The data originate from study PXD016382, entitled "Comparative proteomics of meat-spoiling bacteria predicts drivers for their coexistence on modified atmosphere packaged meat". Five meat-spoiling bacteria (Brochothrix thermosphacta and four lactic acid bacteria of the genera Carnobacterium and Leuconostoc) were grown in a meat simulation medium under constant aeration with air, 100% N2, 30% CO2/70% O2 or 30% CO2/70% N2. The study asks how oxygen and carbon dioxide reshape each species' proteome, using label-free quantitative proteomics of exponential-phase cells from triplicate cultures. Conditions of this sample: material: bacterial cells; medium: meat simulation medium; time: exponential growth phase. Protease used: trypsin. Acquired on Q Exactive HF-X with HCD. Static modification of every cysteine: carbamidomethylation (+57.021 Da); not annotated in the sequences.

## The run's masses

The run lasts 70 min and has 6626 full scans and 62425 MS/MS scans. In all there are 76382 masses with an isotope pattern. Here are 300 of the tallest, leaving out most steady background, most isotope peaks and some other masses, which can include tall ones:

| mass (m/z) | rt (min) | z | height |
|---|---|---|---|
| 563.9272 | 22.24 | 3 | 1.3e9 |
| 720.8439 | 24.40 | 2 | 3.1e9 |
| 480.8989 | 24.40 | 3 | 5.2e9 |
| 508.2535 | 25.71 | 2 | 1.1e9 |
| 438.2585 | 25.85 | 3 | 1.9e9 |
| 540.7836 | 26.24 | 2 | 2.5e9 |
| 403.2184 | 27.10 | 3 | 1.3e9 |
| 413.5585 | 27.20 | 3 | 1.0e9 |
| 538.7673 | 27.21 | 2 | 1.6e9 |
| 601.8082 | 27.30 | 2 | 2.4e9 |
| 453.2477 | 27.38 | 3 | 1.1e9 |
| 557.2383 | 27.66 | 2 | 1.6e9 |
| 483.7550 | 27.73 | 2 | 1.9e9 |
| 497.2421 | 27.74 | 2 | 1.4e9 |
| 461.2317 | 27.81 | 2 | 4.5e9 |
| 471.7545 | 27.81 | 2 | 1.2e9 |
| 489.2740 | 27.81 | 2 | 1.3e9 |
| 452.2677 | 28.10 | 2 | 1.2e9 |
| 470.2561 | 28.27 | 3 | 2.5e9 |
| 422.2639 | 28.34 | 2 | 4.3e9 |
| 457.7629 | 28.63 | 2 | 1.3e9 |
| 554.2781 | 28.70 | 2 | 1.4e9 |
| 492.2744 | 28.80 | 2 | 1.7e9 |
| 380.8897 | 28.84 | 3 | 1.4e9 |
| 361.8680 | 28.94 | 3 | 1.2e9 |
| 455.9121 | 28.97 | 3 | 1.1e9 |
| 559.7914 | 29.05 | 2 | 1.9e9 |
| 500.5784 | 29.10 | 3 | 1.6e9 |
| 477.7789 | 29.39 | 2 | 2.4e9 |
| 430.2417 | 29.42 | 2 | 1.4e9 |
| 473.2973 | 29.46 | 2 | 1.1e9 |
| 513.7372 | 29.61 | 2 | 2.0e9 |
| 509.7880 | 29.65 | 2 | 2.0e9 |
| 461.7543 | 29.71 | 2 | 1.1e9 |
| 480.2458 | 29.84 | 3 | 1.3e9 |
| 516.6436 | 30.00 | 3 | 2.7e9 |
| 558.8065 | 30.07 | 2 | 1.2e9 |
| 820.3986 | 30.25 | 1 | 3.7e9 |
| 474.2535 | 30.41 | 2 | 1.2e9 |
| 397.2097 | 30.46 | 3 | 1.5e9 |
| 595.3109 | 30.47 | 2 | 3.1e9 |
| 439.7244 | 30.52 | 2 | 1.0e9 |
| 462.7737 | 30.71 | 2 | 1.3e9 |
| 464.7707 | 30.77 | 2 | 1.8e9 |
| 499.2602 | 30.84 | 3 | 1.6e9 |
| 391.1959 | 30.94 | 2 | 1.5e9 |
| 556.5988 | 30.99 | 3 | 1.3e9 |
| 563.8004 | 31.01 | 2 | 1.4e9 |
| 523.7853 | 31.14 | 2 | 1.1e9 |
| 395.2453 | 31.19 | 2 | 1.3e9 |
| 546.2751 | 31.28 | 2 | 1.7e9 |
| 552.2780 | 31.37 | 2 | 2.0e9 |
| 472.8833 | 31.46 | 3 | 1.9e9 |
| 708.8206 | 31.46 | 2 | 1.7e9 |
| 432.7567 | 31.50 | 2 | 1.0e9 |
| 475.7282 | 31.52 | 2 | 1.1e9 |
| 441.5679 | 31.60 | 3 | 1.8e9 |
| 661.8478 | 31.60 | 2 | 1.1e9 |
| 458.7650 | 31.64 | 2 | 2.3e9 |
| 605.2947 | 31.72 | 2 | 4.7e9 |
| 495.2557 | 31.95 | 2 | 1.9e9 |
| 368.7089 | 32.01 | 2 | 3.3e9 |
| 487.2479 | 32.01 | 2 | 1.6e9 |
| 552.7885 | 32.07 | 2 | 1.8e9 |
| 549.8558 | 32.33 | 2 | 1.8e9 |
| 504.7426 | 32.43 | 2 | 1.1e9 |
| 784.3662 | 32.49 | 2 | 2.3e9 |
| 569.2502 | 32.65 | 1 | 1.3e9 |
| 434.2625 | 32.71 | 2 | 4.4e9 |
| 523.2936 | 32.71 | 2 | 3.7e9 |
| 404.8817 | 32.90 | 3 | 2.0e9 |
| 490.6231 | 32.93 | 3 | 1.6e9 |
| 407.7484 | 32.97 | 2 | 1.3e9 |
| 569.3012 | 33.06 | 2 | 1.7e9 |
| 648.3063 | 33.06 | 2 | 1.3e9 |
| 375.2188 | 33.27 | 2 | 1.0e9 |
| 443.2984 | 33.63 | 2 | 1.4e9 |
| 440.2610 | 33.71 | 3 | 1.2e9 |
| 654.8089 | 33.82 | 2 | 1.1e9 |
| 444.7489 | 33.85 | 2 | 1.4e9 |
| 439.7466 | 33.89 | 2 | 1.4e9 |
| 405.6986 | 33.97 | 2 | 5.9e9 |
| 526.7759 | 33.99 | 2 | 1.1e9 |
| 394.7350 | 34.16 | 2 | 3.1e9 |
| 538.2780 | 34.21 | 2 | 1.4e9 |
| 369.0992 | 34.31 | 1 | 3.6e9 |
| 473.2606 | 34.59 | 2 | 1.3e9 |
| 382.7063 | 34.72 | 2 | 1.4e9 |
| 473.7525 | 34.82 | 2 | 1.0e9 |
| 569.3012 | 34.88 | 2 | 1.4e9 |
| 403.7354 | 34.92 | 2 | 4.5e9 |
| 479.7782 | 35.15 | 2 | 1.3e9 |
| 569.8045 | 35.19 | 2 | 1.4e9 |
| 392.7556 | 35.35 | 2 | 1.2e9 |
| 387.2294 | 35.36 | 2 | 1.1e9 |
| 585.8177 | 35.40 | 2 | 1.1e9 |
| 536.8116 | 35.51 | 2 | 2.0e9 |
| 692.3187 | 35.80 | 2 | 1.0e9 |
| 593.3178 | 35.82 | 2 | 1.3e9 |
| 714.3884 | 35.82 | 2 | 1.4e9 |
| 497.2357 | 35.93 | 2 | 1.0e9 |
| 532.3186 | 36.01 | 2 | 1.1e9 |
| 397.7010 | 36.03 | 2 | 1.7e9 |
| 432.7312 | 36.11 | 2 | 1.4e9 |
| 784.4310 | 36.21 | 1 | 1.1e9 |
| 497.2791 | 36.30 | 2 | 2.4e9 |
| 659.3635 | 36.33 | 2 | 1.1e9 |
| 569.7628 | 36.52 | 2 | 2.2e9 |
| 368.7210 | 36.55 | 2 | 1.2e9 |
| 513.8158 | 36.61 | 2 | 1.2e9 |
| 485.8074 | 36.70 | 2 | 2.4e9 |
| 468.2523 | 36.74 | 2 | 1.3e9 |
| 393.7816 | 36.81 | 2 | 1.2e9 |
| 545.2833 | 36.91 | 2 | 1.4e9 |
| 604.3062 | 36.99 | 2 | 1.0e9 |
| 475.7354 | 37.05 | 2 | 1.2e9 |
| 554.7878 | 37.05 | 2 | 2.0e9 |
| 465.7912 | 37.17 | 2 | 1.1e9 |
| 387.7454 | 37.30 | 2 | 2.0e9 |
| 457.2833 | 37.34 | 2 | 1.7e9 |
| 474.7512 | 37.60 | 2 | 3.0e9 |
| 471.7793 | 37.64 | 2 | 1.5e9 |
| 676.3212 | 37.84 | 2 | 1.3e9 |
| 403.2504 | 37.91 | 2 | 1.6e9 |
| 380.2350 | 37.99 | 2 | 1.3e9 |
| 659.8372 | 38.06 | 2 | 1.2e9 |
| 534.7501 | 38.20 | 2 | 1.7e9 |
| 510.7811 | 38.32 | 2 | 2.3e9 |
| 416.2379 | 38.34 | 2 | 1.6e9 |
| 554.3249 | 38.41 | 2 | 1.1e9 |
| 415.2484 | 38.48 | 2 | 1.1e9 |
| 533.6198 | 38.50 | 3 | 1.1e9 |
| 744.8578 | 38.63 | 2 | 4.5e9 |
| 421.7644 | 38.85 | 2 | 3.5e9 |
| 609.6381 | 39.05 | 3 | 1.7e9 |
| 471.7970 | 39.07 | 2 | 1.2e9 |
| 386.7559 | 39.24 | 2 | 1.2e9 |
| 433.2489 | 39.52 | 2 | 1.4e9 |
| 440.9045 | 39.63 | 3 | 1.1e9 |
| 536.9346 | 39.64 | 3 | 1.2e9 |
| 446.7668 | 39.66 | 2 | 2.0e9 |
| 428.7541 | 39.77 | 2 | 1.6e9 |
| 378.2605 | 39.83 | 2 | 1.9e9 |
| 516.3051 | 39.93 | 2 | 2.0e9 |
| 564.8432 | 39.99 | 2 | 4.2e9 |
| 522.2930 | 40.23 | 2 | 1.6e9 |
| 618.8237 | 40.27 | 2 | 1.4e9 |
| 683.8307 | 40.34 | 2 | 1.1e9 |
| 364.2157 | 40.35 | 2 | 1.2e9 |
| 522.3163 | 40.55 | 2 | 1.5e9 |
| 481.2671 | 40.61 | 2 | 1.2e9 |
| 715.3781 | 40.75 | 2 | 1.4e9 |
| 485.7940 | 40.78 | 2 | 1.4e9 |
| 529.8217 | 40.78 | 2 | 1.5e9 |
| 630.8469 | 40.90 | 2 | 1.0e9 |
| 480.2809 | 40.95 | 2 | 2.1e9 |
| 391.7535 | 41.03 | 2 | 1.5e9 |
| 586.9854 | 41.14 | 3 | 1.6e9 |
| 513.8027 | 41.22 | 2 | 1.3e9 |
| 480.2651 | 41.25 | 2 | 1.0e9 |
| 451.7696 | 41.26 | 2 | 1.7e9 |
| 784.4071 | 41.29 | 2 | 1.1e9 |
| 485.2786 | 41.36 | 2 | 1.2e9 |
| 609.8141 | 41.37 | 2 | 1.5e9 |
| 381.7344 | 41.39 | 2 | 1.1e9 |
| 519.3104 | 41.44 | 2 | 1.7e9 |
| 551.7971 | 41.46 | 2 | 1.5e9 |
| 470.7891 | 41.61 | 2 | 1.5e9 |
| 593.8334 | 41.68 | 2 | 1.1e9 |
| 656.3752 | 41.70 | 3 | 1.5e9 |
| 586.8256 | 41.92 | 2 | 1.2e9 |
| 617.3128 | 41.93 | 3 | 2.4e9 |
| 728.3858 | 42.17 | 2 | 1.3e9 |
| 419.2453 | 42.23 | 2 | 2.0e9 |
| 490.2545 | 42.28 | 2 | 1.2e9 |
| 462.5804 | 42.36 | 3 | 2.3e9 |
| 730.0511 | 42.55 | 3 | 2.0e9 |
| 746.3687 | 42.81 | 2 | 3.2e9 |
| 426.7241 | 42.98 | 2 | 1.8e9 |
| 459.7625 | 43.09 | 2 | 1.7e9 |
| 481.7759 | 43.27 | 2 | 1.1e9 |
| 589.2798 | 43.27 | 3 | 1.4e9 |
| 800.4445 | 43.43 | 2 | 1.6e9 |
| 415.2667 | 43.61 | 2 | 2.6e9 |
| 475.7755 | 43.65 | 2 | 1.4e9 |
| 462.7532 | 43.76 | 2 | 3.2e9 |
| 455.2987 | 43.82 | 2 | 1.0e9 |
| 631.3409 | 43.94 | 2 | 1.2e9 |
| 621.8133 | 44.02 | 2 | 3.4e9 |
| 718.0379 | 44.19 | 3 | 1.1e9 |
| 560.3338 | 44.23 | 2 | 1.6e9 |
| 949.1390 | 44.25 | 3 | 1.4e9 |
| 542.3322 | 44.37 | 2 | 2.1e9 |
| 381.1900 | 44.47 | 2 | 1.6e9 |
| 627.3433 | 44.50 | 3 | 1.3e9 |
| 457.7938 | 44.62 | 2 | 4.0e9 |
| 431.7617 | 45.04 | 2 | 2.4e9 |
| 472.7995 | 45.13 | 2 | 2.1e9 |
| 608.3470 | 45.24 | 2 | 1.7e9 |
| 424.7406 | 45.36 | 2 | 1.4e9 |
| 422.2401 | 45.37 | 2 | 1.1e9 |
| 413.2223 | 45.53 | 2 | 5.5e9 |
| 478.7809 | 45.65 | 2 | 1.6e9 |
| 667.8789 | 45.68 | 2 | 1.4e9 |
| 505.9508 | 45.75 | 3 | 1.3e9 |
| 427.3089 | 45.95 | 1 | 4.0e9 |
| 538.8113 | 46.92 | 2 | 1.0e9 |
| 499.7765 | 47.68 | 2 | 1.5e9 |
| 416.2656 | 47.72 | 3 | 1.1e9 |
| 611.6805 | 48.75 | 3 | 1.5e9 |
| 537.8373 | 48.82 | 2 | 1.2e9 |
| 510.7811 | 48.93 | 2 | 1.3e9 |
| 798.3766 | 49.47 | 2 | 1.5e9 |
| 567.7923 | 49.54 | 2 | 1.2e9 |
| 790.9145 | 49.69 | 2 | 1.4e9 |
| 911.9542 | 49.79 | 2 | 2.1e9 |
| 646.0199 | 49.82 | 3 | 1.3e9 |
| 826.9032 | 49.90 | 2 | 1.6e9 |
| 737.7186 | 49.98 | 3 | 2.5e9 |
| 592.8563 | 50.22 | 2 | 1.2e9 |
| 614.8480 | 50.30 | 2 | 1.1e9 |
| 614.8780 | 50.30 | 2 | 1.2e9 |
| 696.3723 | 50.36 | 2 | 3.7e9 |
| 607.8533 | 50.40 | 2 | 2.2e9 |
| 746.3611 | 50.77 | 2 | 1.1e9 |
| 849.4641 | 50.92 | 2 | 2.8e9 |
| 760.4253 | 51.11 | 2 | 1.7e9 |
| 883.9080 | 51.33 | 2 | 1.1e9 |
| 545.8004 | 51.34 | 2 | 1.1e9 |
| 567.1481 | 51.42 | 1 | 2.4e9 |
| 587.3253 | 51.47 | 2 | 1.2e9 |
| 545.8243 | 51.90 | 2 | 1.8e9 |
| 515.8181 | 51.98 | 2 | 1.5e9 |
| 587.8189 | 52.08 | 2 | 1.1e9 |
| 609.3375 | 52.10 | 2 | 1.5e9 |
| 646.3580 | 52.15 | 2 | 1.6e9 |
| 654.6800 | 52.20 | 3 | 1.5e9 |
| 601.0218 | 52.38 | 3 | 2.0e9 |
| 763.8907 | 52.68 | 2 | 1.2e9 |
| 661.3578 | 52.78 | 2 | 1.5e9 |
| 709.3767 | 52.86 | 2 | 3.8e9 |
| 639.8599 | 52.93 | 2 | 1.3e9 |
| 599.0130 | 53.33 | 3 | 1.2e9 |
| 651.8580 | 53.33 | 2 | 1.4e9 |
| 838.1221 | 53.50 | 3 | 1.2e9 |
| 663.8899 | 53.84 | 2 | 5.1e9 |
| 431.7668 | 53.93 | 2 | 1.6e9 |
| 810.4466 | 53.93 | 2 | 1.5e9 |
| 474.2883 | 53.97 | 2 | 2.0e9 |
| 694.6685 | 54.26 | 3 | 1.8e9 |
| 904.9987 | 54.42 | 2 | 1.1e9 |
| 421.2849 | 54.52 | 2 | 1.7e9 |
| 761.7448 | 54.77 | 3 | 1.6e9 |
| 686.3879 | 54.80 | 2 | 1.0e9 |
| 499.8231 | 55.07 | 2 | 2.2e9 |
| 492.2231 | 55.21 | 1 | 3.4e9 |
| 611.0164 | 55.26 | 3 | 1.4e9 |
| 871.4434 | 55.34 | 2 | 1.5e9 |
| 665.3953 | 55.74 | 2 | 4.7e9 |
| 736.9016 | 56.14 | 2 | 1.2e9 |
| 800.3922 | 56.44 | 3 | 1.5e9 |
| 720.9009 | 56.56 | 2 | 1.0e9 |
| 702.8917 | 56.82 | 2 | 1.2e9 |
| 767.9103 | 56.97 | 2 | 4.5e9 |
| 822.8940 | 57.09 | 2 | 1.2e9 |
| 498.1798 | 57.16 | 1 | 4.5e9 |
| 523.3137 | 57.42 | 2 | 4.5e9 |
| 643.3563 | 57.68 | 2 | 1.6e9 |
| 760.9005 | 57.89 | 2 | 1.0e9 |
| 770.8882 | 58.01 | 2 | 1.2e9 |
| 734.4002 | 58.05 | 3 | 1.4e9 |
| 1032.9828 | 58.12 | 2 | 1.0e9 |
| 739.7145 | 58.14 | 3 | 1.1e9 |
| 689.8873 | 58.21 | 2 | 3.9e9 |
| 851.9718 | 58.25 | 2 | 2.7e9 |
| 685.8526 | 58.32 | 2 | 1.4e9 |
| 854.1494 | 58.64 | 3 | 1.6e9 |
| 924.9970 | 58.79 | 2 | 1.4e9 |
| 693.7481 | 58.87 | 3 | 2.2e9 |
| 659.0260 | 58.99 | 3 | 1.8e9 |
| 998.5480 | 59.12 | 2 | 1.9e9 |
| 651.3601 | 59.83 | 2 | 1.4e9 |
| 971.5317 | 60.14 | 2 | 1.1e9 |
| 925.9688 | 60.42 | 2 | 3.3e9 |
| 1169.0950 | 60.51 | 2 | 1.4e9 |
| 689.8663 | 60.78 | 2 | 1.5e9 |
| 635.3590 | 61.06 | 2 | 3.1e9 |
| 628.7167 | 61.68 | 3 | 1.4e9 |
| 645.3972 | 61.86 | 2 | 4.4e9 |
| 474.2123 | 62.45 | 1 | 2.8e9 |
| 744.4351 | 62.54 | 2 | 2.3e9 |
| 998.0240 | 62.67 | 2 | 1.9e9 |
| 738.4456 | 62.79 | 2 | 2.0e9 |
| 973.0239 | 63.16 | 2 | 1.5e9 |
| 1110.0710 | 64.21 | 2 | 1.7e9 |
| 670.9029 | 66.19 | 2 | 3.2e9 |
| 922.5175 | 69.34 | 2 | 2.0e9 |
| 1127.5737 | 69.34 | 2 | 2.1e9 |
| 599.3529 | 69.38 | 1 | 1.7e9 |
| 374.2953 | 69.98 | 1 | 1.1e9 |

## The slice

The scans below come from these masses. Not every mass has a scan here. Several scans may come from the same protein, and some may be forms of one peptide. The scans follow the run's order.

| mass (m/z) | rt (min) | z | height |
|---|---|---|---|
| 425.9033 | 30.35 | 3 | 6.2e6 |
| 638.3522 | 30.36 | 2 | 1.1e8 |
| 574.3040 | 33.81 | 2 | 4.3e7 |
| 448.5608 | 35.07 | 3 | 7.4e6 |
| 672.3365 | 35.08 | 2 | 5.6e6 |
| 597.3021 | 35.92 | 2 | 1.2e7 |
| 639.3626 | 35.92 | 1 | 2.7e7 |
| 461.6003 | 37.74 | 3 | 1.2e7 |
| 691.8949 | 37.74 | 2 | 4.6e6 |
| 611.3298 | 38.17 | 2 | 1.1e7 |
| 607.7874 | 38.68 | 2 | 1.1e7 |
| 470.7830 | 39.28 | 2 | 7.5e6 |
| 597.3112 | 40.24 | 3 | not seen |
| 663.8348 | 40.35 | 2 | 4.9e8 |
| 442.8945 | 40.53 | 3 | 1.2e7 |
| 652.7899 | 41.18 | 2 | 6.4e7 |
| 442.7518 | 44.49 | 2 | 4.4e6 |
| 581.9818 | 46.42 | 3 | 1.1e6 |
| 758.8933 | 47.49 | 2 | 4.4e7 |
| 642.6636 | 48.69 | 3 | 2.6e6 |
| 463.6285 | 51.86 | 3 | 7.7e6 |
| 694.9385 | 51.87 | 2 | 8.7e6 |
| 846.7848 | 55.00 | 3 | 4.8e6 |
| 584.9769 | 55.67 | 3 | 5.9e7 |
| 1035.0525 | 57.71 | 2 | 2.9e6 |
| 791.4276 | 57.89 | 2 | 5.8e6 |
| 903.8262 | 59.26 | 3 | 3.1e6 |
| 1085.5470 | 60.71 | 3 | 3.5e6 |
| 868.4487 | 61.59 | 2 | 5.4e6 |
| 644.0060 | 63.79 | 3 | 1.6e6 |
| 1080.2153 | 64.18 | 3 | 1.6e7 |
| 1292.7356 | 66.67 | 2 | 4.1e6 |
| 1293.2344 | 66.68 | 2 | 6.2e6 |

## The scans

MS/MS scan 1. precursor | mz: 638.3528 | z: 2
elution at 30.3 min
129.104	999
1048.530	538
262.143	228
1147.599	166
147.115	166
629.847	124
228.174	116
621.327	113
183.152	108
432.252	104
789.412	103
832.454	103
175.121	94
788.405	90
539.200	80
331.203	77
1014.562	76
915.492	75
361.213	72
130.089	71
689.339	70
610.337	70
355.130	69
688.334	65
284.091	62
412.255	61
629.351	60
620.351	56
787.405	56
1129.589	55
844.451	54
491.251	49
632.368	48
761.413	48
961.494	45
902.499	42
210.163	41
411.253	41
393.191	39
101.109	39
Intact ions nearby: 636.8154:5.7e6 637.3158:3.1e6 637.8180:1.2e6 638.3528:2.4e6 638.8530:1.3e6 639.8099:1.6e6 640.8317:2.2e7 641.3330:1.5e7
Identified fragments:
a1	101.11
y1-18	129.10
y1-17	130.09
y1	147.12
b2-18	210.16
b2	228.17
y2	262.14
y3	361.21
y4	432.25
precursor-18(2+)	629.35
y6	632.37
y7	761.41
y8	832.45
b8	844.45
b9	915.49
y9	961.49
b10	1014.56
y10	1048.53
b11	1129.59
y11	1147.60
Leading candidate: KVSEAESIAVDK
Conf.: 99%

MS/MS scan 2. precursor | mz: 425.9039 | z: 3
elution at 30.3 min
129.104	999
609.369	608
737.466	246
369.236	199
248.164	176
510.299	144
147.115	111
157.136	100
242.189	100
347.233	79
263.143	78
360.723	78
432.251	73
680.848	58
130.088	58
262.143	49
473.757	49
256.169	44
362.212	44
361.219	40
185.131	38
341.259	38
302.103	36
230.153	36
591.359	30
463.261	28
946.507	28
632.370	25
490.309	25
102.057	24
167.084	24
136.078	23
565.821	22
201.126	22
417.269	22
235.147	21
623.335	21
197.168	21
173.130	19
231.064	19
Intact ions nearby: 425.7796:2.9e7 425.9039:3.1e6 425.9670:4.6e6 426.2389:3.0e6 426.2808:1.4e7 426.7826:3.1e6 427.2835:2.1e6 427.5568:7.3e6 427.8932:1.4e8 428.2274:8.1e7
The same neutral mass as scan 1, at another charge and at about the same time. Recurring here: scan 1's y1, y2, y4 and y6.
Identified fragments:
y1-17	130.09
y1	147.12
y2	262.14
y4	432.25
y6	632.37
Leading candidate: KVSEAESIAVDK
Conf.: 90%

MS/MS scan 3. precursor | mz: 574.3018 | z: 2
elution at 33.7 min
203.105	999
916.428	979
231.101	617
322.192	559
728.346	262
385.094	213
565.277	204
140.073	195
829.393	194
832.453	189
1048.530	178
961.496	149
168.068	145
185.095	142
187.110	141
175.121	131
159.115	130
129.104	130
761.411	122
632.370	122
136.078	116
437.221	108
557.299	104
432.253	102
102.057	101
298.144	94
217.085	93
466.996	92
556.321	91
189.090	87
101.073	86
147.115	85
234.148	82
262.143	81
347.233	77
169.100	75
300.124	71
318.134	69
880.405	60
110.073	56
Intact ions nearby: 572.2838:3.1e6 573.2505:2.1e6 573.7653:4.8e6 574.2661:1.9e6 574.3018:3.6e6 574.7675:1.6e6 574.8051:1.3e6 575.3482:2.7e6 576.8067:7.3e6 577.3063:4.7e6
Relative to scan 2, the neutral mass is about 128.10 Da lighter. The peaks in common include that scan's y1, y2, y4 and y6.
Identified fragments:
Imm-E	102.06
y1-18	129.10
y1	147.12
a2	159.12
b2-18	169.10
b2	187.11
y2	262.14
b3-18	298.14
y4	432.25
y6	632.37
y7	761.41
y8	832.45
y9	961.50
y10	1048.53
Leading candidate: VSEAESIAVDK
Conf.: 99%
Probably mixed in: TESTYQDFR (2+), giving y1 175.12, b2 231.10, b3 318.13, y2 322.19, y3 437.22, y4 565.28, y5 728.35, y6 829.39, y7 916.43

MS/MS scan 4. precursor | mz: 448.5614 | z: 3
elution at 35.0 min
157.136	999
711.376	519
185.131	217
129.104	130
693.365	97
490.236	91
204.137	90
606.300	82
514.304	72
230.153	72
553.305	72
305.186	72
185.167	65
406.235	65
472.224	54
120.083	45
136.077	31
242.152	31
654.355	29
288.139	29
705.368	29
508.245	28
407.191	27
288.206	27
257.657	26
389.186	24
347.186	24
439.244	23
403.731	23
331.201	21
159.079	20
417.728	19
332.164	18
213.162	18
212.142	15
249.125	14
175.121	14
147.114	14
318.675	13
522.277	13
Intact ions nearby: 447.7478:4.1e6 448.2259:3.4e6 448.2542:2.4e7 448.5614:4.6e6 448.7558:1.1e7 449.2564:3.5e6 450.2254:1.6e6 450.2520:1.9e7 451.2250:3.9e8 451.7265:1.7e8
Identified fragments: none
Leading candidate: no reliable match

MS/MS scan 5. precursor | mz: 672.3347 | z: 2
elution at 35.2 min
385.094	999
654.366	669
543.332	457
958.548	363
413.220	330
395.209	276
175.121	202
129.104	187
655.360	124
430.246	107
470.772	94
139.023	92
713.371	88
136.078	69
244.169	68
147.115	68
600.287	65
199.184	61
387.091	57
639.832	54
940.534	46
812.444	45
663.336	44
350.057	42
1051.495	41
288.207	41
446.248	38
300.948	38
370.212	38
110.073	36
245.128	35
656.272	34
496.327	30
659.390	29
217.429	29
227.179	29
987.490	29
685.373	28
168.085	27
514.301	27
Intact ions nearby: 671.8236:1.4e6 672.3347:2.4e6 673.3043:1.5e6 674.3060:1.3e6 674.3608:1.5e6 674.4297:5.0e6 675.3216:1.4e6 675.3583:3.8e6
Identified fragments:
Imm-Y	136.08
y1	175.12
y2	288.21
y4	514.30
precursor-64(2+)	639.83
y8-64	987.49
y8	1051.50
Leading candidate: KYFM[+15.9949]ENPELR selected as M+1
Conf.: 60%

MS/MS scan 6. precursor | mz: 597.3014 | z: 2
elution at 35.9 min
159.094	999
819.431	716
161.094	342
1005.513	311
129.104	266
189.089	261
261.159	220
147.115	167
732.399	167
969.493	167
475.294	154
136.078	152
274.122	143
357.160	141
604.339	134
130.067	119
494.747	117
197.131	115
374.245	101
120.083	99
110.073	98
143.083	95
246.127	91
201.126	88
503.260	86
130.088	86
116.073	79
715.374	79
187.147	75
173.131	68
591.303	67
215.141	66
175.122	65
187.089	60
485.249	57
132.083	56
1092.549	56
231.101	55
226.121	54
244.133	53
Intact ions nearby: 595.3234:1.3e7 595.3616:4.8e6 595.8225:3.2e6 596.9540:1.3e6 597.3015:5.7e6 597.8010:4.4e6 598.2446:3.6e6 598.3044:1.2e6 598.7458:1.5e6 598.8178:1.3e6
Identified fragments:
y1-18	129.10
y1-17	130.09
y1	147.12
Imm-W	159.09
a2	161.09
internal TL-28	187.15
b2	189.09
internal TL-18	197.13
internal TL	215.14
internal ET	231.10
y2-17	244.13
internal SW-28	246.13
y2	261.16
internal SW	274.12
b3-18	357.16
y3	374.25
y4	475.29
y8-17(2+)	494.75
y8(2+)	503.26
y5	604.34
y6-17	715.37
y6	732.40
y7	819.43
y8	1005.51
y9	1092.55
Leading candidate: TSWSQETLNK
Conf.: 99%

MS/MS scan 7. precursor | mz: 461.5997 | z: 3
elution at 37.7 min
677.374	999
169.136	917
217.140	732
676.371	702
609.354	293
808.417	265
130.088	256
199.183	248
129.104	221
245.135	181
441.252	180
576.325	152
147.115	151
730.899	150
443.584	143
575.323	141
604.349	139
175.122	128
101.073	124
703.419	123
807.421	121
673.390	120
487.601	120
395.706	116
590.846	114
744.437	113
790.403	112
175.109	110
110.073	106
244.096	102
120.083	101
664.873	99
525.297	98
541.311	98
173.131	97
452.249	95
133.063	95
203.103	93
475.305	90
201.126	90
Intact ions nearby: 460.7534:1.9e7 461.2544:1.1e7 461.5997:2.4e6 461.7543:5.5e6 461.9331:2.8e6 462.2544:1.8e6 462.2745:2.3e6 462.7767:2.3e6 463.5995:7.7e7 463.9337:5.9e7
Identified fragments:
Imm-Q	101.07
Imm-H	110.07
y1-18	129.10
y1-17	130.09
y1	147.12
a2	175.11
b2	203.10
y8(2+)	441.25
y10(2+)	541.31
y11(2+)	590.85
y7	744.44
Leading candidate: TTVSLHAVAEVQK
Conf.: 99%

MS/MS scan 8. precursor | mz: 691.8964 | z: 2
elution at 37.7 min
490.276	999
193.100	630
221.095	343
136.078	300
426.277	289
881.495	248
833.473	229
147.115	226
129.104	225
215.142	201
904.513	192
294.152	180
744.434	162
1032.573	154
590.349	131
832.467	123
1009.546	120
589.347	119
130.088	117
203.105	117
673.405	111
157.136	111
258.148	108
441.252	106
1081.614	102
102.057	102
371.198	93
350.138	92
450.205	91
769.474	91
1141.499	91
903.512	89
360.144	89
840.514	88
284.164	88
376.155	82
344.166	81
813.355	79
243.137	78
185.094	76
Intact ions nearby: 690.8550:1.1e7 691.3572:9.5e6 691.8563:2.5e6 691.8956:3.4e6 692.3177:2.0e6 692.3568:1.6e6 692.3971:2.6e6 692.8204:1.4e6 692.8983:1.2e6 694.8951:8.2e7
Same neutral mass as scan 7, at another charge and at about the same time. Recurring here: scan 7's b2, y1, y7 and y8(2+).
Identified fragments:
Imm-E	102.06
y1-18	129.10
y1-17	130.09
y1	147.12
b2-18	185.09
b2	203.11
y2-17	258.15
b3-18	284.16
b4-18	371.20
y8(2+)	441.25
y7	744.43
y8	881.50
b10	1009.55
y10	1081.61
Leading candidate: TTVSLHAVAEVQK
Conf.: 99%

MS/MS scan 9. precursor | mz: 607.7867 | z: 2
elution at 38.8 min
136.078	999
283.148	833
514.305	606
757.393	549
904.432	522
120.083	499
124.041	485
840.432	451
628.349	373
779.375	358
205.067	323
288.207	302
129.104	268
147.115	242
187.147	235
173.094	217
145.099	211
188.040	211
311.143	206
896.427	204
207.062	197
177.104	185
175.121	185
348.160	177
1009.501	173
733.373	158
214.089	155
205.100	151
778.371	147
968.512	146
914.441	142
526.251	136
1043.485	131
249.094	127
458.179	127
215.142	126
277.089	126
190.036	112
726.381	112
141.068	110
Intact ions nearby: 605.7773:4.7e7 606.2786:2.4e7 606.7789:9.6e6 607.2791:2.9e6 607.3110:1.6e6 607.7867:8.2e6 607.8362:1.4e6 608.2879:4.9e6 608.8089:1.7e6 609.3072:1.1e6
Identified fragments:
Imm-F	120.08
Imm-Y	136.08
y1	175.12
internal M[+15.9949]E-28	249.09
internal M[+15.9949]E	277.09
a2	283.15
y2	288.21
b2	311.14
b3	458.18
y4	514.31
y8(2+)	526.25
y5	628.35
y6	757.39
y7-64	840.43
y7	904.43
Leading candidate: YFM[+15.9949]ENPELR
Conf.: 99%

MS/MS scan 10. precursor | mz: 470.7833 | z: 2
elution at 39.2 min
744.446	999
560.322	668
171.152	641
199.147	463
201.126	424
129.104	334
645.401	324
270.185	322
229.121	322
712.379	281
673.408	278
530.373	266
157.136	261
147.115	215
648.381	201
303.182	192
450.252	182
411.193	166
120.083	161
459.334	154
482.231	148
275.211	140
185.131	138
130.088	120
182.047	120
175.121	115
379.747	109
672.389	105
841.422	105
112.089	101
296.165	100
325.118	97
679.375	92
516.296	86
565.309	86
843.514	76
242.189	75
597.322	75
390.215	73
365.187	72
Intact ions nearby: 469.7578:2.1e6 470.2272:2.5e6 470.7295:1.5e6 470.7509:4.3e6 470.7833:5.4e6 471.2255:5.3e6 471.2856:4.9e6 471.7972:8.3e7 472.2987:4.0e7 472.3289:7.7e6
Identified fragments:
y1-18	129.10
y1-17	130.09
y1	147.12
y2	275.21
b3	296.17
y7(2+)	379.75
b4	411.19
y4	459.33
b5	482.23
y5	530.37
y6	645.40
Leading candidate: [-17.0265]-QALDAALKK
Conf.: 99%

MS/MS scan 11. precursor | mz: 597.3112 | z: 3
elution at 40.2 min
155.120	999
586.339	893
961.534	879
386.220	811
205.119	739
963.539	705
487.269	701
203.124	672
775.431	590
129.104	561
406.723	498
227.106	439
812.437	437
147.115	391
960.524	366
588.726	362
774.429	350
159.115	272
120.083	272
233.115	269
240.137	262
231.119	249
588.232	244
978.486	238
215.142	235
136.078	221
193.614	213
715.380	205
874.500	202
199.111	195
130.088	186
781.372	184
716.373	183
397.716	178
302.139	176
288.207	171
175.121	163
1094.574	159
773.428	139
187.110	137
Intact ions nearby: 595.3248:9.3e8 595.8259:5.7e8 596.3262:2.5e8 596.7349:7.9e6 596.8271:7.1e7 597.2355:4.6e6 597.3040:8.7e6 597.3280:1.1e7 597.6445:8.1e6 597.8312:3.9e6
Identified fragments:
Imm-F	120.08
y1	175.12
y4(2+)	193.61
b4-17(2+)	199.11
b2-18	240.14
y4	386.22
y8-18(2+)	397.72
y8(2+)	406.72
y5	487.27
y6	586.34
y7	715.38
y8	812.44
b9	978.49
Leading candidate: EKVGVM[+15.9949]FGNPEVTPGGR
Conf.: 90%

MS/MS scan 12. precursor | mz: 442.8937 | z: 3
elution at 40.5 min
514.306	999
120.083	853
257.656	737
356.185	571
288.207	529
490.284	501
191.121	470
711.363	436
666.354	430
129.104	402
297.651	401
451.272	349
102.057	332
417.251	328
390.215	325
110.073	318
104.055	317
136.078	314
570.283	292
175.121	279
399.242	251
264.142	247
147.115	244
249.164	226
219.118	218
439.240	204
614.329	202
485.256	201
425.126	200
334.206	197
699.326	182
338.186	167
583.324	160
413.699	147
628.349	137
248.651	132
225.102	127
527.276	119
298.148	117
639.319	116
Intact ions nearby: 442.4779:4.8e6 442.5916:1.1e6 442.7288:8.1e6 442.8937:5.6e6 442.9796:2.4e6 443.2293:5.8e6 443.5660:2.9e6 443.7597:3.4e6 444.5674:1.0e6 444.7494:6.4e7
Relative to scan 9, the neutral mass is about 112.10 Da heavier. Recurring here: scan 9's y1, y2, y4 and y5. Moved by the same mass: scan 9's b3 to 570.28 (b4 here).
Identified fragments:
Imm-E	102.06
Imm-M	104.06
Imm-F	120.08
Imm-Y	136.08
y1	175.12
y4-18(2+)	248.65
y4(2+)	257.66
y2	288.21
y3-18	399.24
y3	417.25
b3	439.24
y4	514.31
b4	570.28
y5	628.35
b5	699.33
Leading candidate: KYFMENPELR
Conf.: 99%
Probably mixed in: LSHFPIM[+15.9949]VDPSHGTGR (4+), giving b3 338.19, y4 390.22, b4 485.26, y5 527.28, y7 711.36

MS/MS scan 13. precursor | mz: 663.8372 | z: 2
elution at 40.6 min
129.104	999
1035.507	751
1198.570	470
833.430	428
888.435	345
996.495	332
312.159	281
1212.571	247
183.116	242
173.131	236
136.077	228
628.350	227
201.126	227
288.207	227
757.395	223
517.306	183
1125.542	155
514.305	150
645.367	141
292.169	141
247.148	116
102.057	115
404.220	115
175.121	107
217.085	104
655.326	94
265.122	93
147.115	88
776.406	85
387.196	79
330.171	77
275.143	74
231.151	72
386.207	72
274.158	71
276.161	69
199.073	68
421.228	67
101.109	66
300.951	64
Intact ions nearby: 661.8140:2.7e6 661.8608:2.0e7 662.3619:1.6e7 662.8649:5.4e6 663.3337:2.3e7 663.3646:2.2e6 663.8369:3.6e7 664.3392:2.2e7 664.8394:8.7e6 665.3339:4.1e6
The same neutral mass as scan 12, in a different charge state and at about the same time. The peaks in common include that scan's y1, y2, y4 and y5.
Identified fragments:
a1	101.11
Imm-E	102.06
Imm-Y	136.08
y1	175.12
b2-18	274.16
b2-17	275.14
y2	288.21
b2	292.17
b3-18	421.23
y4	514.31
y5	628.35
precursor-17(2+)	655.33
y6	757.40
y7	888.44
y8	1035.51
y9	1198.57
Leading candidate: KYFMENPELR
Conf.: 99%
Probably mixed in: ISEYGMQLQEK (2+), giving y1 147.12, b2 201.13, y2 276.16, b3 330.17, y3 404.22, y4 517.31, y5 645.37, y6 776.41, y7 833.43, y8 996.50, y9 1125.54, y10 1212.57

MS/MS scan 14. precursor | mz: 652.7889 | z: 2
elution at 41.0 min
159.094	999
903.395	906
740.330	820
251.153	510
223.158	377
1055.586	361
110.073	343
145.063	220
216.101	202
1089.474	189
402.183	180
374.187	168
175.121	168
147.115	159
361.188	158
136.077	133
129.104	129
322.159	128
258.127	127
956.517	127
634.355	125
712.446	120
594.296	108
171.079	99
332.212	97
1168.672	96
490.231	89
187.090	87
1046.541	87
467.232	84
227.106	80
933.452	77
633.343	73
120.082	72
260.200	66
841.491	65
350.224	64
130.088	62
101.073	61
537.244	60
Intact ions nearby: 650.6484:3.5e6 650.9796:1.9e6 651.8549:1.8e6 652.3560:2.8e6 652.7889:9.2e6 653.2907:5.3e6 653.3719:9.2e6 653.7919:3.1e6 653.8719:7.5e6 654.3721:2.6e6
Identified fragments:
Imm-Y	136.08
b2	145.06
Imm-W	159.09
y1	175.12
b3	216.10
internal AW	258.13
y3	361.19
a4	374.19
b4	402.18
y4	490.23
y6	740.33
y7	903.40
y8	1089.47
Leading candidate: SGAWYSYEGER
Conf.: 99%
Probably mixed in: HLVDEPQNLIK (2+), giving y1 147.12, b2 251.15, y2 260.20, b3 350.22, b5 594.30, y6 712.45, y7 841.49, b8 933.45, y8 956.52, b9 1046.54, y9 1055.59, y10 1168.67

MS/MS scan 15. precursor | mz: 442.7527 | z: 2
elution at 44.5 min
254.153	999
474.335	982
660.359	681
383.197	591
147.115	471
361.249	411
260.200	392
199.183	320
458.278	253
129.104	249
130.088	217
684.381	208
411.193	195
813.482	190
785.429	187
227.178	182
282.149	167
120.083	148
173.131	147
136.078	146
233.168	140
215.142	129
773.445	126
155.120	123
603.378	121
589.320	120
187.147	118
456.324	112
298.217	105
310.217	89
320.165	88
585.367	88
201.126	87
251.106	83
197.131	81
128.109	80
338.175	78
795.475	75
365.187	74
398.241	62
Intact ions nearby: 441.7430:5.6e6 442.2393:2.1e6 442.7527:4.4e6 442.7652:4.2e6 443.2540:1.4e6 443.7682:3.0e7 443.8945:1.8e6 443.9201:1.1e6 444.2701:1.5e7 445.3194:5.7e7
Identified fragments:
Imm-F	120.08
y1-18	129.10
y1-17	130.09
Imm-Y	136.08
y1	147.12
a2	173.13
b2	201.13
y2	260.20
y6	684.38
y7	785.43
Leading candidate: VTGYGFLK
Conf.: 99%

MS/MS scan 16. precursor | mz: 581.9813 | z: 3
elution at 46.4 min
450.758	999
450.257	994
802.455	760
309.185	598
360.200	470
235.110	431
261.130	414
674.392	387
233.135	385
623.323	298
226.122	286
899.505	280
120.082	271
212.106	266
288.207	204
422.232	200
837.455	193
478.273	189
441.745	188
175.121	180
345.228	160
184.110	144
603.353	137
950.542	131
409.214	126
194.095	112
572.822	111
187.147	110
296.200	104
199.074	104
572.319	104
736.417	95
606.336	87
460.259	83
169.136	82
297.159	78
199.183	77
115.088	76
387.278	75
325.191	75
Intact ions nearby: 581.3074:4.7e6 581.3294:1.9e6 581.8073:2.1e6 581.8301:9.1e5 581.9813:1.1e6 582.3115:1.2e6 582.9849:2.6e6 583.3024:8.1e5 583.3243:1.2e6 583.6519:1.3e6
Identified fragments:
y1	175.12
y2	288.21
Leading candidate: QDLTLNVMSNKPDLR
Conf.: 60%

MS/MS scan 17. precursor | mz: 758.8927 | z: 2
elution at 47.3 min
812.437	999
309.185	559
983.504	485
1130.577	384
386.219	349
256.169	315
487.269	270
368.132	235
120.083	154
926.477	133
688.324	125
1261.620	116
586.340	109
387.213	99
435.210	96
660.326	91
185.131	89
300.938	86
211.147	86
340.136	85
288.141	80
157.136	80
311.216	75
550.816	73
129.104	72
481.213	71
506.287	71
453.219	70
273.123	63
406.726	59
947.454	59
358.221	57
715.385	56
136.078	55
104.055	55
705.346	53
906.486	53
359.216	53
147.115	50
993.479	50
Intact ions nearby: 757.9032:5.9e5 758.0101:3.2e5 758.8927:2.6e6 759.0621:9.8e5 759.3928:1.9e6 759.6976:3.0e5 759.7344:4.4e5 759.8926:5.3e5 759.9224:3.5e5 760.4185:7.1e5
Compared with scan 11, this peptide measures about 273.14 Da lighter. Recurring here: scan 11's y4, y5, y6, y7, y8 and y8(2+). Shifted by that mass: scan 11's b9 to 705.35 (b7 here).
Identified fragments:
Imm-M	104.06
Imm-F	120.08
a2	129.10
b3	256.17
internal GVM	288.14
a4	359.22
y4	386.22
b4	387.21
y8(2+)	406.73
internal GVMF	435.21
y5	487.27
y6	586.34
b7-17	688.32
b7	705.35
y7	715.39
y8	812.44
y9	926.48
y10	983.50
y11	1130.58
y12	1261.62
Leading candidate: VGVMFGNPEVTPGGR
Conf.: 99%

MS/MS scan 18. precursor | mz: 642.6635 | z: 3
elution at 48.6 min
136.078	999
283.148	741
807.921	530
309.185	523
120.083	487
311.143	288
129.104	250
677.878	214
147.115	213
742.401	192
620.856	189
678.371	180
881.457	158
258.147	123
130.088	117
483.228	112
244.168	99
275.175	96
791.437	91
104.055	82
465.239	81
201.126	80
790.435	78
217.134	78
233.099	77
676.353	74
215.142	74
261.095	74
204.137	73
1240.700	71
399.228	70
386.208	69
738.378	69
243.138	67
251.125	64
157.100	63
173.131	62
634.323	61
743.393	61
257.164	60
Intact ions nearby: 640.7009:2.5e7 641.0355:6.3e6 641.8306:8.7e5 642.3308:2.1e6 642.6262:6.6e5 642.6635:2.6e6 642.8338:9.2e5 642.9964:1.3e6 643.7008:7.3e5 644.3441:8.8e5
Identified fragments:
Imm-M	104.06
Imm-F	120.08
y1-18	129.10
y1-17	130.09
Imm-Y	136.08
y1	147.12
internal EL-28	215.14
internal ME-28	233.10
internal EL	243.14
y2-18	257.16
y2-17	258.15
internal ME	261.10
y2	275.18
a2	283.15
b2	311.14
y3-18	386.21
y10(2+)	620.86
y11(2+)	677.88
y12(2+)	742.40
y13(2+)	807.92
y14(2+)	881.46
y10	1240.70
Leading candidate: YFMENPELRVEIEQK selected as M+1
Conf.: 99%

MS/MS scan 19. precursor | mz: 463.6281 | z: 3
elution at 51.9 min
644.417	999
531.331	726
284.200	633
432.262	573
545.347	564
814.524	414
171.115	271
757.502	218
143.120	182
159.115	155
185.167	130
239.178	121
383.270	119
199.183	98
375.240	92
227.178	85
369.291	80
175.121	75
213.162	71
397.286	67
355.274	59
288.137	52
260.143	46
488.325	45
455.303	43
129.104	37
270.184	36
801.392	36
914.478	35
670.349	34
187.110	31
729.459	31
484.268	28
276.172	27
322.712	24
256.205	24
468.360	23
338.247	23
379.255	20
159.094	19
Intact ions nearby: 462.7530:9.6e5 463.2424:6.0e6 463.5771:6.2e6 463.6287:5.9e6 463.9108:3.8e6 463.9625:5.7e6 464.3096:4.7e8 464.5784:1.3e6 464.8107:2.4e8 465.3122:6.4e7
Identified fragments:
y1-18	129.10
y12(2+)	644.42
y7	729.46
Leading candidate: TGLLFKPALTSLK
Conf.: 60%

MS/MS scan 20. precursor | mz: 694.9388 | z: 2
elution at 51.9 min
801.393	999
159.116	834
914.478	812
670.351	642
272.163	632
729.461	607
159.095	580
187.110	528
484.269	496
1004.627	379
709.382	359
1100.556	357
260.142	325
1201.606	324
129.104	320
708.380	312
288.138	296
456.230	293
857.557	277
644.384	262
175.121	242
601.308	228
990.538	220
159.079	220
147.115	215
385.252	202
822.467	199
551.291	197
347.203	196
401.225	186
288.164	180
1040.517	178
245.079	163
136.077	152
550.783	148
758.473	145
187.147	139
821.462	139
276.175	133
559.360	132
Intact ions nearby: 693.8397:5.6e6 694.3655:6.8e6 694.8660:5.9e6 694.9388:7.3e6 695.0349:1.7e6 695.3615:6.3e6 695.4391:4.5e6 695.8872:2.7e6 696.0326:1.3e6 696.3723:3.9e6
Identified fragments:
y1-18	129.10
y1	147.12
b2	159.08
b3	272.16
b4	385.25
y10(2+)	559.36
y7	729.46
y8	857.56
y9	1004.63
Leading candidate: TGLLFKPALTSLK
Conf.: 99%
Probably mixed in: SVTWLMWHTAR (2+), giving y1 175.12, b2 187.11, y4 484.27, y5 670.35, y6 801.39, y7 914.48, y8 1100.56, y9 1201.61

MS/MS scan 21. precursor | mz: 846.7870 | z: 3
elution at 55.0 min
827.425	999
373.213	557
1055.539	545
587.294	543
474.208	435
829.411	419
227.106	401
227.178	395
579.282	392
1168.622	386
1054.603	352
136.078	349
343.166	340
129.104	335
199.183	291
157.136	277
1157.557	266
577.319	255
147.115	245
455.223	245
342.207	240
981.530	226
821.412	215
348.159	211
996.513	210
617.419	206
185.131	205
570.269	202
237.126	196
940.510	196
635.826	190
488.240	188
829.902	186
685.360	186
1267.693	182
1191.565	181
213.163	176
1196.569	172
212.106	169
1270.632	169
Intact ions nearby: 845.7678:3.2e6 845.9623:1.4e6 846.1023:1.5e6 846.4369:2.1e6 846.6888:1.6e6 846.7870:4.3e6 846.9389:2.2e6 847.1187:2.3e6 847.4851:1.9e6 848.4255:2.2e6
Identified fragments:
y1-18	129.10
y1	147.12
a2	157.14
b2	185.13
internal IV	213.16
internal PE	227.11
internal EIV	342.21
y3	373.21
y4	488.24
b10(2+)	579.28
b11(2+)	635.83
b6	685.36
y7	827.43
y8	940.51
y9	1055.54
b10	1157.56
y10	1168.62
y11	1267.69
b11	1270.63
Leading candidate: IAKENENQTEIVLDLPEIDPEK selected as M+1
Conf.: 99%

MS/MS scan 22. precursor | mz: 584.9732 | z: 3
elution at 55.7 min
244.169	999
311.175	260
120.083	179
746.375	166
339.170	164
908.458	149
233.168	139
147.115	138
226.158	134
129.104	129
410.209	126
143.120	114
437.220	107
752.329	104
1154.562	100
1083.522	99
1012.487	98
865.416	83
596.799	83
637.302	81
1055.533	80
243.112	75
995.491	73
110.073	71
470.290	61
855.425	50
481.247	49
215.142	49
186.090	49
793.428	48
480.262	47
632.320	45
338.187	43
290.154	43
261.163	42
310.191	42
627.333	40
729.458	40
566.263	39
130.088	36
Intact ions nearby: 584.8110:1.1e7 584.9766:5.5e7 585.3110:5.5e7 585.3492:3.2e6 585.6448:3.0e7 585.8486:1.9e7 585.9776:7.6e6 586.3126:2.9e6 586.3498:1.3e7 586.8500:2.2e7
Identified fragments:
Imm-H	110.07
Imm-F	120.08
y1-18	129.10
y1-17	130.09
y1	147.12
b2	186.09
y2-18	226.16
internal FI-28	233.17
b3	243.11
y2	244.17
internal FI	261.16
internal AAF	290.15
b4-18	338.19
b4-17	339.17
b5-17	410.21
internal HALD	437.22
b6-18	480.26
b6-17	481.25
b12-18(2+)	596.80
b7-18	627.33
b13-18(2+)	632.32
b15-18(2+)	746.38
y9	995.49
b11-18	1055.53
Leading candidate: QGGIAAFIDAEHALDPK
Conf.: 90%

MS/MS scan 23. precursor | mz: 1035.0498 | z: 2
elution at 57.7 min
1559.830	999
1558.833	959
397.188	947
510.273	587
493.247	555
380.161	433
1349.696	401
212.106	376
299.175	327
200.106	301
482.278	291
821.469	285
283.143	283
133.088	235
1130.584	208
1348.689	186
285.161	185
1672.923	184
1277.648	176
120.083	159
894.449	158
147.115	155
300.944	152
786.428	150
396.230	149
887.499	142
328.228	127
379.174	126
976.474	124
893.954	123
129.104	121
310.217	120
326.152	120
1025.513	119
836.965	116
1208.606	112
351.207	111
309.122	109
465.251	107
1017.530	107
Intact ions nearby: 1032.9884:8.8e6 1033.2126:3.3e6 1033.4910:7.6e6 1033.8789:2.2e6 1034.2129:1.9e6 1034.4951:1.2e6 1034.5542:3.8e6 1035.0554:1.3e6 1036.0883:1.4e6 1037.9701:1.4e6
Identified fragments:
Imm-F	120.08
y1-18	129.10
y1	147.12
b2	212.11
internal PNA	283.14
internal NAL	299.18
b3-17	309.12
b3	326.15
b4-18	379.17
b4-17	380.16
internal PNAL	396.23
b4	397.19
a5	482.28
b5-17	493.25
b5	510.27
y7	887.50
y10	1130.58
y11	1277.65
y12	1348.69
y12 iso1	1349.70
y14	1558.83
y14 iso1	1559.83
Leading candidate: NPNALPIAFGADEQLLQEK selected as M+1
Conf.: 99%

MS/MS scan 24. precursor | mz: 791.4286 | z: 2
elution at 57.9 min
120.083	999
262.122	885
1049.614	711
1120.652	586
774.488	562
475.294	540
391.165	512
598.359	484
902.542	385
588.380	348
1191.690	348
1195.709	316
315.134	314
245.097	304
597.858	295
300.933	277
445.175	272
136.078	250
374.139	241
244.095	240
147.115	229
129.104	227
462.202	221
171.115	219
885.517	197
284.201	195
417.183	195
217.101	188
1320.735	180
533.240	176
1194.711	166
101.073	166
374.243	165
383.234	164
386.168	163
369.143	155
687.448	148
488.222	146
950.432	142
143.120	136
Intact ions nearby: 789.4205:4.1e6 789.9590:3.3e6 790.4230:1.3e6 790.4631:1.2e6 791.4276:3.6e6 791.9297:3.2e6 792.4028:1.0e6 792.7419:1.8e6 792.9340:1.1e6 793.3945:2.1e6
Identified fragments:
Imm-Q	101.07
Imm-F	120.08
y1-18	129.10
y1	147.12
internal NE	244.10
b2-17	245.10
b2	262.12
internal NEA	315.13
b3-17	374.14
y3	374.24
b3	391.17
b4-17	445.18
b4	462.20
y4	475.29
b5	533.24
y5	588.38
y6	687.45
y7	774.49
y8-17	885.52
y8	902.54
y9	1049.61
y10	1120.65
y11	1191.69
y12	1320.74
Leading candidate: FNEAAFQSVITNLK
Conf.: 99%

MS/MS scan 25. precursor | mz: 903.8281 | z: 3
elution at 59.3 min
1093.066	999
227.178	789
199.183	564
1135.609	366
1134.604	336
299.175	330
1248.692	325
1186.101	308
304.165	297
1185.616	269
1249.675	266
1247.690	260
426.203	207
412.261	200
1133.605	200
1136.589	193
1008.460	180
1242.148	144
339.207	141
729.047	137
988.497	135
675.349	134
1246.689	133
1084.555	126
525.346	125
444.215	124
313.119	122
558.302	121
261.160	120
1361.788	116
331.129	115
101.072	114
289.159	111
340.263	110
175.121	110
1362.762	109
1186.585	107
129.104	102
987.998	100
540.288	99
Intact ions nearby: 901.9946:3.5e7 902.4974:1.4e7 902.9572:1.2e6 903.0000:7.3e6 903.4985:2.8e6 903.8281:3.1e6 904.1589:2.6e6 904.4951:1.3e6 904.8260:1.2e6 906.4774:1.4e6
Identified fragments:
Imm-Q	101.07
y1	175.12
a2	199.18
b2	227.18
internal IGQ	299.18
y2	304.17
internal QPI	339.21
b3	340.26
internal LIGQ	412.26
b5	525.35
y5	675.35
y16(2+)	988.00
y16(2+) iso1	988.50
y8	1008.46
y18-17(2+)	1084.56
y18(2+)	1093.07
y20(2+)	1185.62
y21(2+)	1242.15
Leading candidate: LLIGQPIQLQENLLQSMDQKDER
Conf.: 90%

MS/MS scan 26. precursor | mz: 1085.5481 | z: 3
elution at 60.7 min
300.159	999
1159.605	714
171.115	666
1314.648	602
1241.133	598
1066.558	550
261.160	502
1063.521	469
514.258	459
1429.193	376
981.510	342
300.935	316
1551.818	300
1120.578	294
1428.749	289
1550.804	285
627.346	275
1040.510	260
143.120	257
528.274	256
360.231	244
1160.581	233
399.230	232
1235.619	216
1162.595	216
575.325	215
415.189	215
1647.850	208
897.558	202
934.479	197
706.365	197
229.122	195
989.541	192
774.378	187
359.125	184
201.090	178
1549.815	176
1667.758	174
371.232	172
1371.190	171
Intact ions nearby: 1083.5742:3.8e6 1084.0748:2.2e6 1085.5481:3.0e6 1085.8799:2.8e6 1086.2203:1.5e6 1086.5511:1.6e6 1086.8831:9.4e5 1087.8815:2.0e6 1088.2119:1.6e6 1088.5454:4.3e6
Identified fragments:
a2	143.12
b2	171.12
internal AE	201.09
internal EV	229.12
y2	261.16
b3	300.16
y3	360.23
a4	371.23
b4	399.23
internal AEVD	415.19
b5	514.26
b6	627.35
b7	774.38
y18(2+)	981.51
y9	989.54
y20(2+)	1066.56
y10	1120.58
y22(2+)	1159.61
y11	1235.62
y23(2+)	1241.13
y24(2+)	1314.65
y25(2+)	1371.19
y15	1647.85
Leading candidate: VAEVDIM[+15.9949]YGEGISQVGELLDMGSEKDIVNK
Conf.: 90%

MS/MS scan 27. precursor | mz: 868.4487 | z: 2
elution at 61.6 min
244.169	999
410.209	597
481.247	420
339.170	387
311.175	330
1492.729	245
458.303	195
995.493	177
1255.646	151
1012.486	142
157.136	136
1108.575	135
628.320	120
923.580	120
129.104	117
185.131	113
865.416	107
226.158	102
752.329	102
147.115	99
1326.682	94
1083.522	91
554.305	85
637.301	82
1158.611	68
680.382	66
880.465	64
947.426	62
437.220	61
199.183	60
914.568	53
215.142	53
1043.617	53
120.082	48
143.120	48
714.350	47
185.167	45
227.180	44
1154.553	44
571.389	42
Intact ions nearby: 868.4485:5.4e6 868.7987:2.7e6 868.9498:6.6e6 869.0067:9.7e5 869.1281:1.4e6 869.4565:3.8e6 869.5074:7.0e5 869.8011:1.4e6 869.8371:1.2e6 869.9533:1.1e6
Compared with scan 22, this peptide measures about 17.01 Da lighter. Recurring here: scan 22's y1, y2 and y9.
Identified fragments:
Imm-F	120.08
y1-18	129.10
y1	147.12
internal IA-28	157.14
internal IA	185.13
y2-18	226.16
y2	244.17
a4	311.18
b4	339.17
b5	410.21
internal HALD	437.22
b6	481.25
b7	628.32
y6	680.38
y8	880.47
y9	995.49
y10	1108.58
y11	1255.65
y12	1326.68
b15	1492.73
Leading candidate: [-17.0265]-QGGIAAFIDAEHALDPK
Conf.: 99%

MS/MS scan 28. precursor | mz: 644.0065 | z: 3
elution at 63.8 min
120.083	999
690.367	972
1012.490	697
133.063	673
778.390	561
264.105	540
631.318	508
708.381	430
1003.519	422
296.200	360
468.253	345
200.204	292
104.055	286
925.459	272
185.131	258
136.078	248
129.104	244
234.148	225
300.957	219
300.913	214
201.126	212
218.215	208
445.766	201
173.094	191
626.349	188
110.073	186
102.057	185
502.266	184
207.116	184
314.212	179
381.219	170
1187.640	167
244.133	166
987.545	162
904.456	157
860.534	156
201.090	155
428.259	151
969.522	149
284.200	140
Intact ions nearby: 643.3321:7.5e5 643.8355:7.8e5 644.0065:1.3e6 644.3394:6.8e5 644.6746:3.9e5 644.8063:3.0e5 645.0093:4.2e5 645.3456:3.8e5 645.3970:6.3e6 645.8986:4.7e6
Identified fragments:
a1	102.06
Imm-H	110.07
Imm-F	120.08
y1-18	129.10
Imm-Y	136.08
internal LS	201.13
y2	234.15
y3	381.22
y4	468.25
y5	631.32
b6-18	690.37
b6	708.38
y6	778.39
y7	925.46
b9-18	987.55
y8	1012.49
Leading candidate: ETLLHNPLSFFYSFSK
Conf.: 99%

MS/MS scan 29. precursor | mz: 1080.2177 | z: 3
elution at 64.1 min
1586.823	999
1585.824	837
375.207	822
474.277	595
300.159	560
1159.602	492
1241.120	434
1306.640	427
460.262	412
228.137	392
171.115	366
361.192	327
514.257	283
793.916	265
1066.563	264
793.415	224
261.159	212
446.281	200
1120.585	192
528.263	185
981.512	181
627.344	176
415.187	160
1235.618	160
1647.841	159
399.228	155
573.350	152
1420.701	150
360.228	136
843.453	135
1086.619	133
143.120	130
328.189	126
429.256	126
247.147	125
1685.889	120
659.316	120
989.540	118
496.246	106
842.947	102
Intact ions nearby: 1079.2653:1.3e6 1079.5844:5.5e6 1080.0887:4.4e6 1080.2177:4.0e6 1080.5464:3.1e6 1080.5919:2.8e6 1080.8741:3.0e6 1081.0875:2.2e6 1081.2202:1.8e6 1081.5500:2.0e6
Against scan 26, the neutral mass is about 15.99 Da lighter. Recurring here: that scan's y9, y10, y11, y15, y18(2+), y20(2+), y22(2+) and y23(2+). Moved by the same mass, divided by the ion's charge: scan 26's y24(2+) to 1306.64.
Identified fragments:
a2	143.12
b2	171.12
y2	261.16
b3	300.16
internal VDI	328.19
y3	360.23
b4	399.23
internal AEVD	415.19
b5-18	496.25
b5	514.26
b6	627.34
y18(2+)	981.51
y9	989.54
y20(2+)	1066.56
y10	1120.59
y22(2+)	1159.60
y11	1235.62
y23(2+)	1241.12
y24(2+)	1306.64
y26(2+)	1420.70
y15	1647.84
Leading candidate: VAEVDIMYGEGISQVGELLDMGSEKDIVNK
Conf.: 99%
Probably mixed in: INFVVPTGNFGNILAGYYAK (2+), giving b2 228.14, b3 375.21, b4 474.28, b5 573.35, y15 1585.82

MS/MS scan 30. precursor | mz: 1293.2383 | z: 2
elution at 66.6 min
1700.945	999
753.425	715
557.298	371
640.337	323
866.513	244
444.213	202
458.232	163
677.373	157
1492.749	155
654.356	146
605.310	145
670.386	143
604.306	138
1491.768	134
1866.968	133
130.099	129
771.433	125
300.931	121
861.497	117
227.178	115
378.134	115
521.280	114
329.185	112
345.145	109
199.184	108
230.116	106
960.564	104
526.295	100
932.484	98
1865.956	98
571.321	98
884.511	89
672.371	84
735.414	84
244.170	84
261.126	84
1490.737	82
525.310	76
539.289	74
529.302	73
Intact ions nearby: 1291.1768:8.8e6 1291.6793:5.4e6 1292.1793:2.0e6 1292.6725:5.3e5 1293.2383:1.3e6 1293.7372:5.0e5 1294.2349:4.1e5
Identified fragments:
internal TQ	230.12
y2	244.17
internal YP	261.13
internal TQV	329.19
internal DTQ	345.15
internal DTQV	444.21
b4	458.23
y5	521.28
a5	529.30
b5-18	539.29
b5	557.30
b6	670.39
y7	677.37
b7-18	753.43
b7	771.43
y9	861.50
b8-18	866.51
b8	884.51
y10	960.56
y18	1700.95
Leading candidate: IDTQVLTIPSGSLALDVALGVGGYPK selected as M+1
Conf.: 90%

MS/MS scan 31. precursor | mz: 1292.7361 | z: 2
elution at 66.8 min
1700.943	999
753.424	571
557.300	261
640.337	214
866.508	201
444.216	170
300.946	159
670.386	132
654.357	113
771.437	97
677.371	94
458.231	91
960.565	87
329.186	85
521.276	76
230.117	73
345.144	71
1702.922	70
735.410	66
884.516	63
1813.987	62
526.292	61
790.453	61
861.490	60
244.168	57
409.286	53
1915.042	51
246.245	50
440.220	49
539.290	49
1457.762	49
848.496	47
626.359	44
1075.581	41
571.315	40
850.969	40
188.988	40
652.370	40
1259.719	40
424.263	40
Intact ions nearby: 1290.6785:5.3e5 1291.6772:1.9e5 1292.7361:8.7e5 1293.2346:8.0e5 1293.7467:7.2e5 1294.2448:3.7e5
Identified fragments:
internal TQ	230.12
y2	244.17
internal TQV	329.19
internal DTQ	345.14
b4-18	440.22
internal DTQV	444.22
b4	458.23
y5	521.28
b5-18	539.29
b5	557.30
b6-18	652.37
b6	670.39
y7	677.37
b7-18	753.42
b7	771.44
y8	790.45
y18(2+)	850.97
y9	861.49
b8-18	866.51
b8	884.52
y10	960.57
y11	1075.58
y13	1259.72
y18	1700.94
y20	1915.04
Leading candidate: IDTQVLTIPSGSLALDVALGVGGYPK
Conf.: 99%

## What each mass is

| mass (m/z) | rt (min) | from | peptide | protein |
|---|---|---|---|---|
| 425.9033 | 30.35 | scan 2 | KVSEAESIAVDK | recA |
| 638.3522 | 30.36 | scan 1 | KVSEAESIAVDK | recA |
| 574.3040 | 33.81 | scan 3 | VSEAESIAVDK | recA |
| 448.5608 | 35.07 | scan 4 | unassigned | - |
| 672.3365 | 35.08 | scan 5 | KYFM[+15.9949]ENPELR selected as M+1 (uncertain) | recA, if the peptide is right |
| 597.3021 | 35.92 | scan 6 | TSWSQETLNK | SRPBCC family protein (A0AAW9K9C8) |
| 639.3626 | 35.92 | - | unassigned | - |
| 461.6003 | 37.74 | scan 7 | TTVSLHAVAEVQK | recA |
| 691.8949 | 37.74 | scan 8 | TTVSLHAVAEVQK | recA |
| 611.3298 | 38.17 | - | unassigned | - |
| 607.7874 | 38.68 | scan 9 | YFM[+15.9949]ENPELR | recA |
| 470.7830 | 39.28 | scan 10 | [-17.0265]-QALDAALKK | recA |
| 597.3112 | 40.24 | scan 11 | EKVGVM[+15.9949]FGNPEVTPGGR | recA |
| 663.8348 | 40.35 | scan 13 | KYFMENPELR | recA |
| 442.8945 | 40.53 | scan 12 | KYFMENPELR | recA |
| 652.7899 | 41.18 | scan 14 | SGAWYSYEGER | recA |
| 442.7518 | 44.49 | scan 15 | VTGYGFLK | SRPBCC family protein (A0AAW9K9C8) |
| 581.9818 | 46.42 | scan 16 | QDLTLNVMSNKPDLR (uncertain) | YfhO family protein (A0AAW9K4G4), if the peptide is right |
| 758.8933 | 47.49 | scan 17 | VGVMFGNPEVTPGGR | recA |
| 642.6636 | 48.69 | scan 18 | YFMENPELRVEIEQK selected as M+1 | recA |
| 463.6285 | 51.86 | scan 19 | TGLLFKPALTSLK (uncertain) | SRPBCC family protein (A0AAW9K9C8), if the peptide is right |
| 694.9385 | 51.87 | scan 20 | TGLLFKPALTSLK | SRPBCC family protein (A0AAW9K9C8) |
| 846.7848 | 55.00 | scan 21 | IAKENENQTEIVLDLPEIDPEK selected as M+1 | recA |
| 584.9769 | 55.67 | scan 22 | QGGIAAFIDAEHALDPK | recA |
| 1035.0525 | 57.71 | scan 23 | NPNALPIAFGADEQLLQEK selected as M+1 | YfhO family protein (A0AAW9K4G4) |
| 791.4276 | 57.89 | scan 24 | FNEAAFQSVITNLK | YfhO family protein (A0AAW9K4G4) |
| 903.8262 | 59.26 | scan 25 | LLIGQPIQLQENLLQSMDQKDER | YfhO family protein (A0AAW9K4G4) |
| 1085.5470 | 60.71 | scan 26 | VAEVDIM[+15.9949]YGEGISQVGELLDMGSEKDIVNK | recA |
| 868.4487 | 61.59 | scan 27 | [-17.0265]-QGGIAAFIDAEHALDPK | recA |
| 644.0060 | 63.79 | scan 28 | ETLLHNPLSFFYSFSK | YfhO family protein (A0AAW9K4G4) |
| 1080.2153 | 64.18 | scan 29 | VAEVDIMYGEGISQVGELLDMGSEKDIVNK | recA |
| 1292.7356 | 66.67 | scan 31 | IDTQVLTIPSGSLALDVALGVGGYPK | recA |
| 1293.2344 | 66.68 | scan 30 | IDTQVLTIPSGSLALDVALGVGGYPK selected as M+1 | recA |

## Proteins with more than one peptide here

- Scans 1, 2, 3, 7, 8, 9, 10, 11, 12, 13, 14, 17, 18, 21, 22, 26, 27, 29, 30 and 31: 14 peptides of Protein RecA (recA, A0AAW9K4X1). These scans cover residues 7-15, 32-57, 72-101, 196-212, 256-296, 306-321 and 351-384 of its 384 residues. Scan 5 may belong here too.
- Scans 6, 15 and 20: 3 peptides of SRPBCC family protein (RAK27_16010, A0AAW9K9C8). These scans cover residues 86-93 and 116-138 of its 148 residues. Scan 19 may belong here too.
- Scans 23, 24, 25 and 28: 4 peptides of YfhO family protein (RAK27_06295, A0AAW9K4G4). These scans cover residues 64-79, 648-689 and 806-819 of its 934 residues. Scan 16 may belong here too.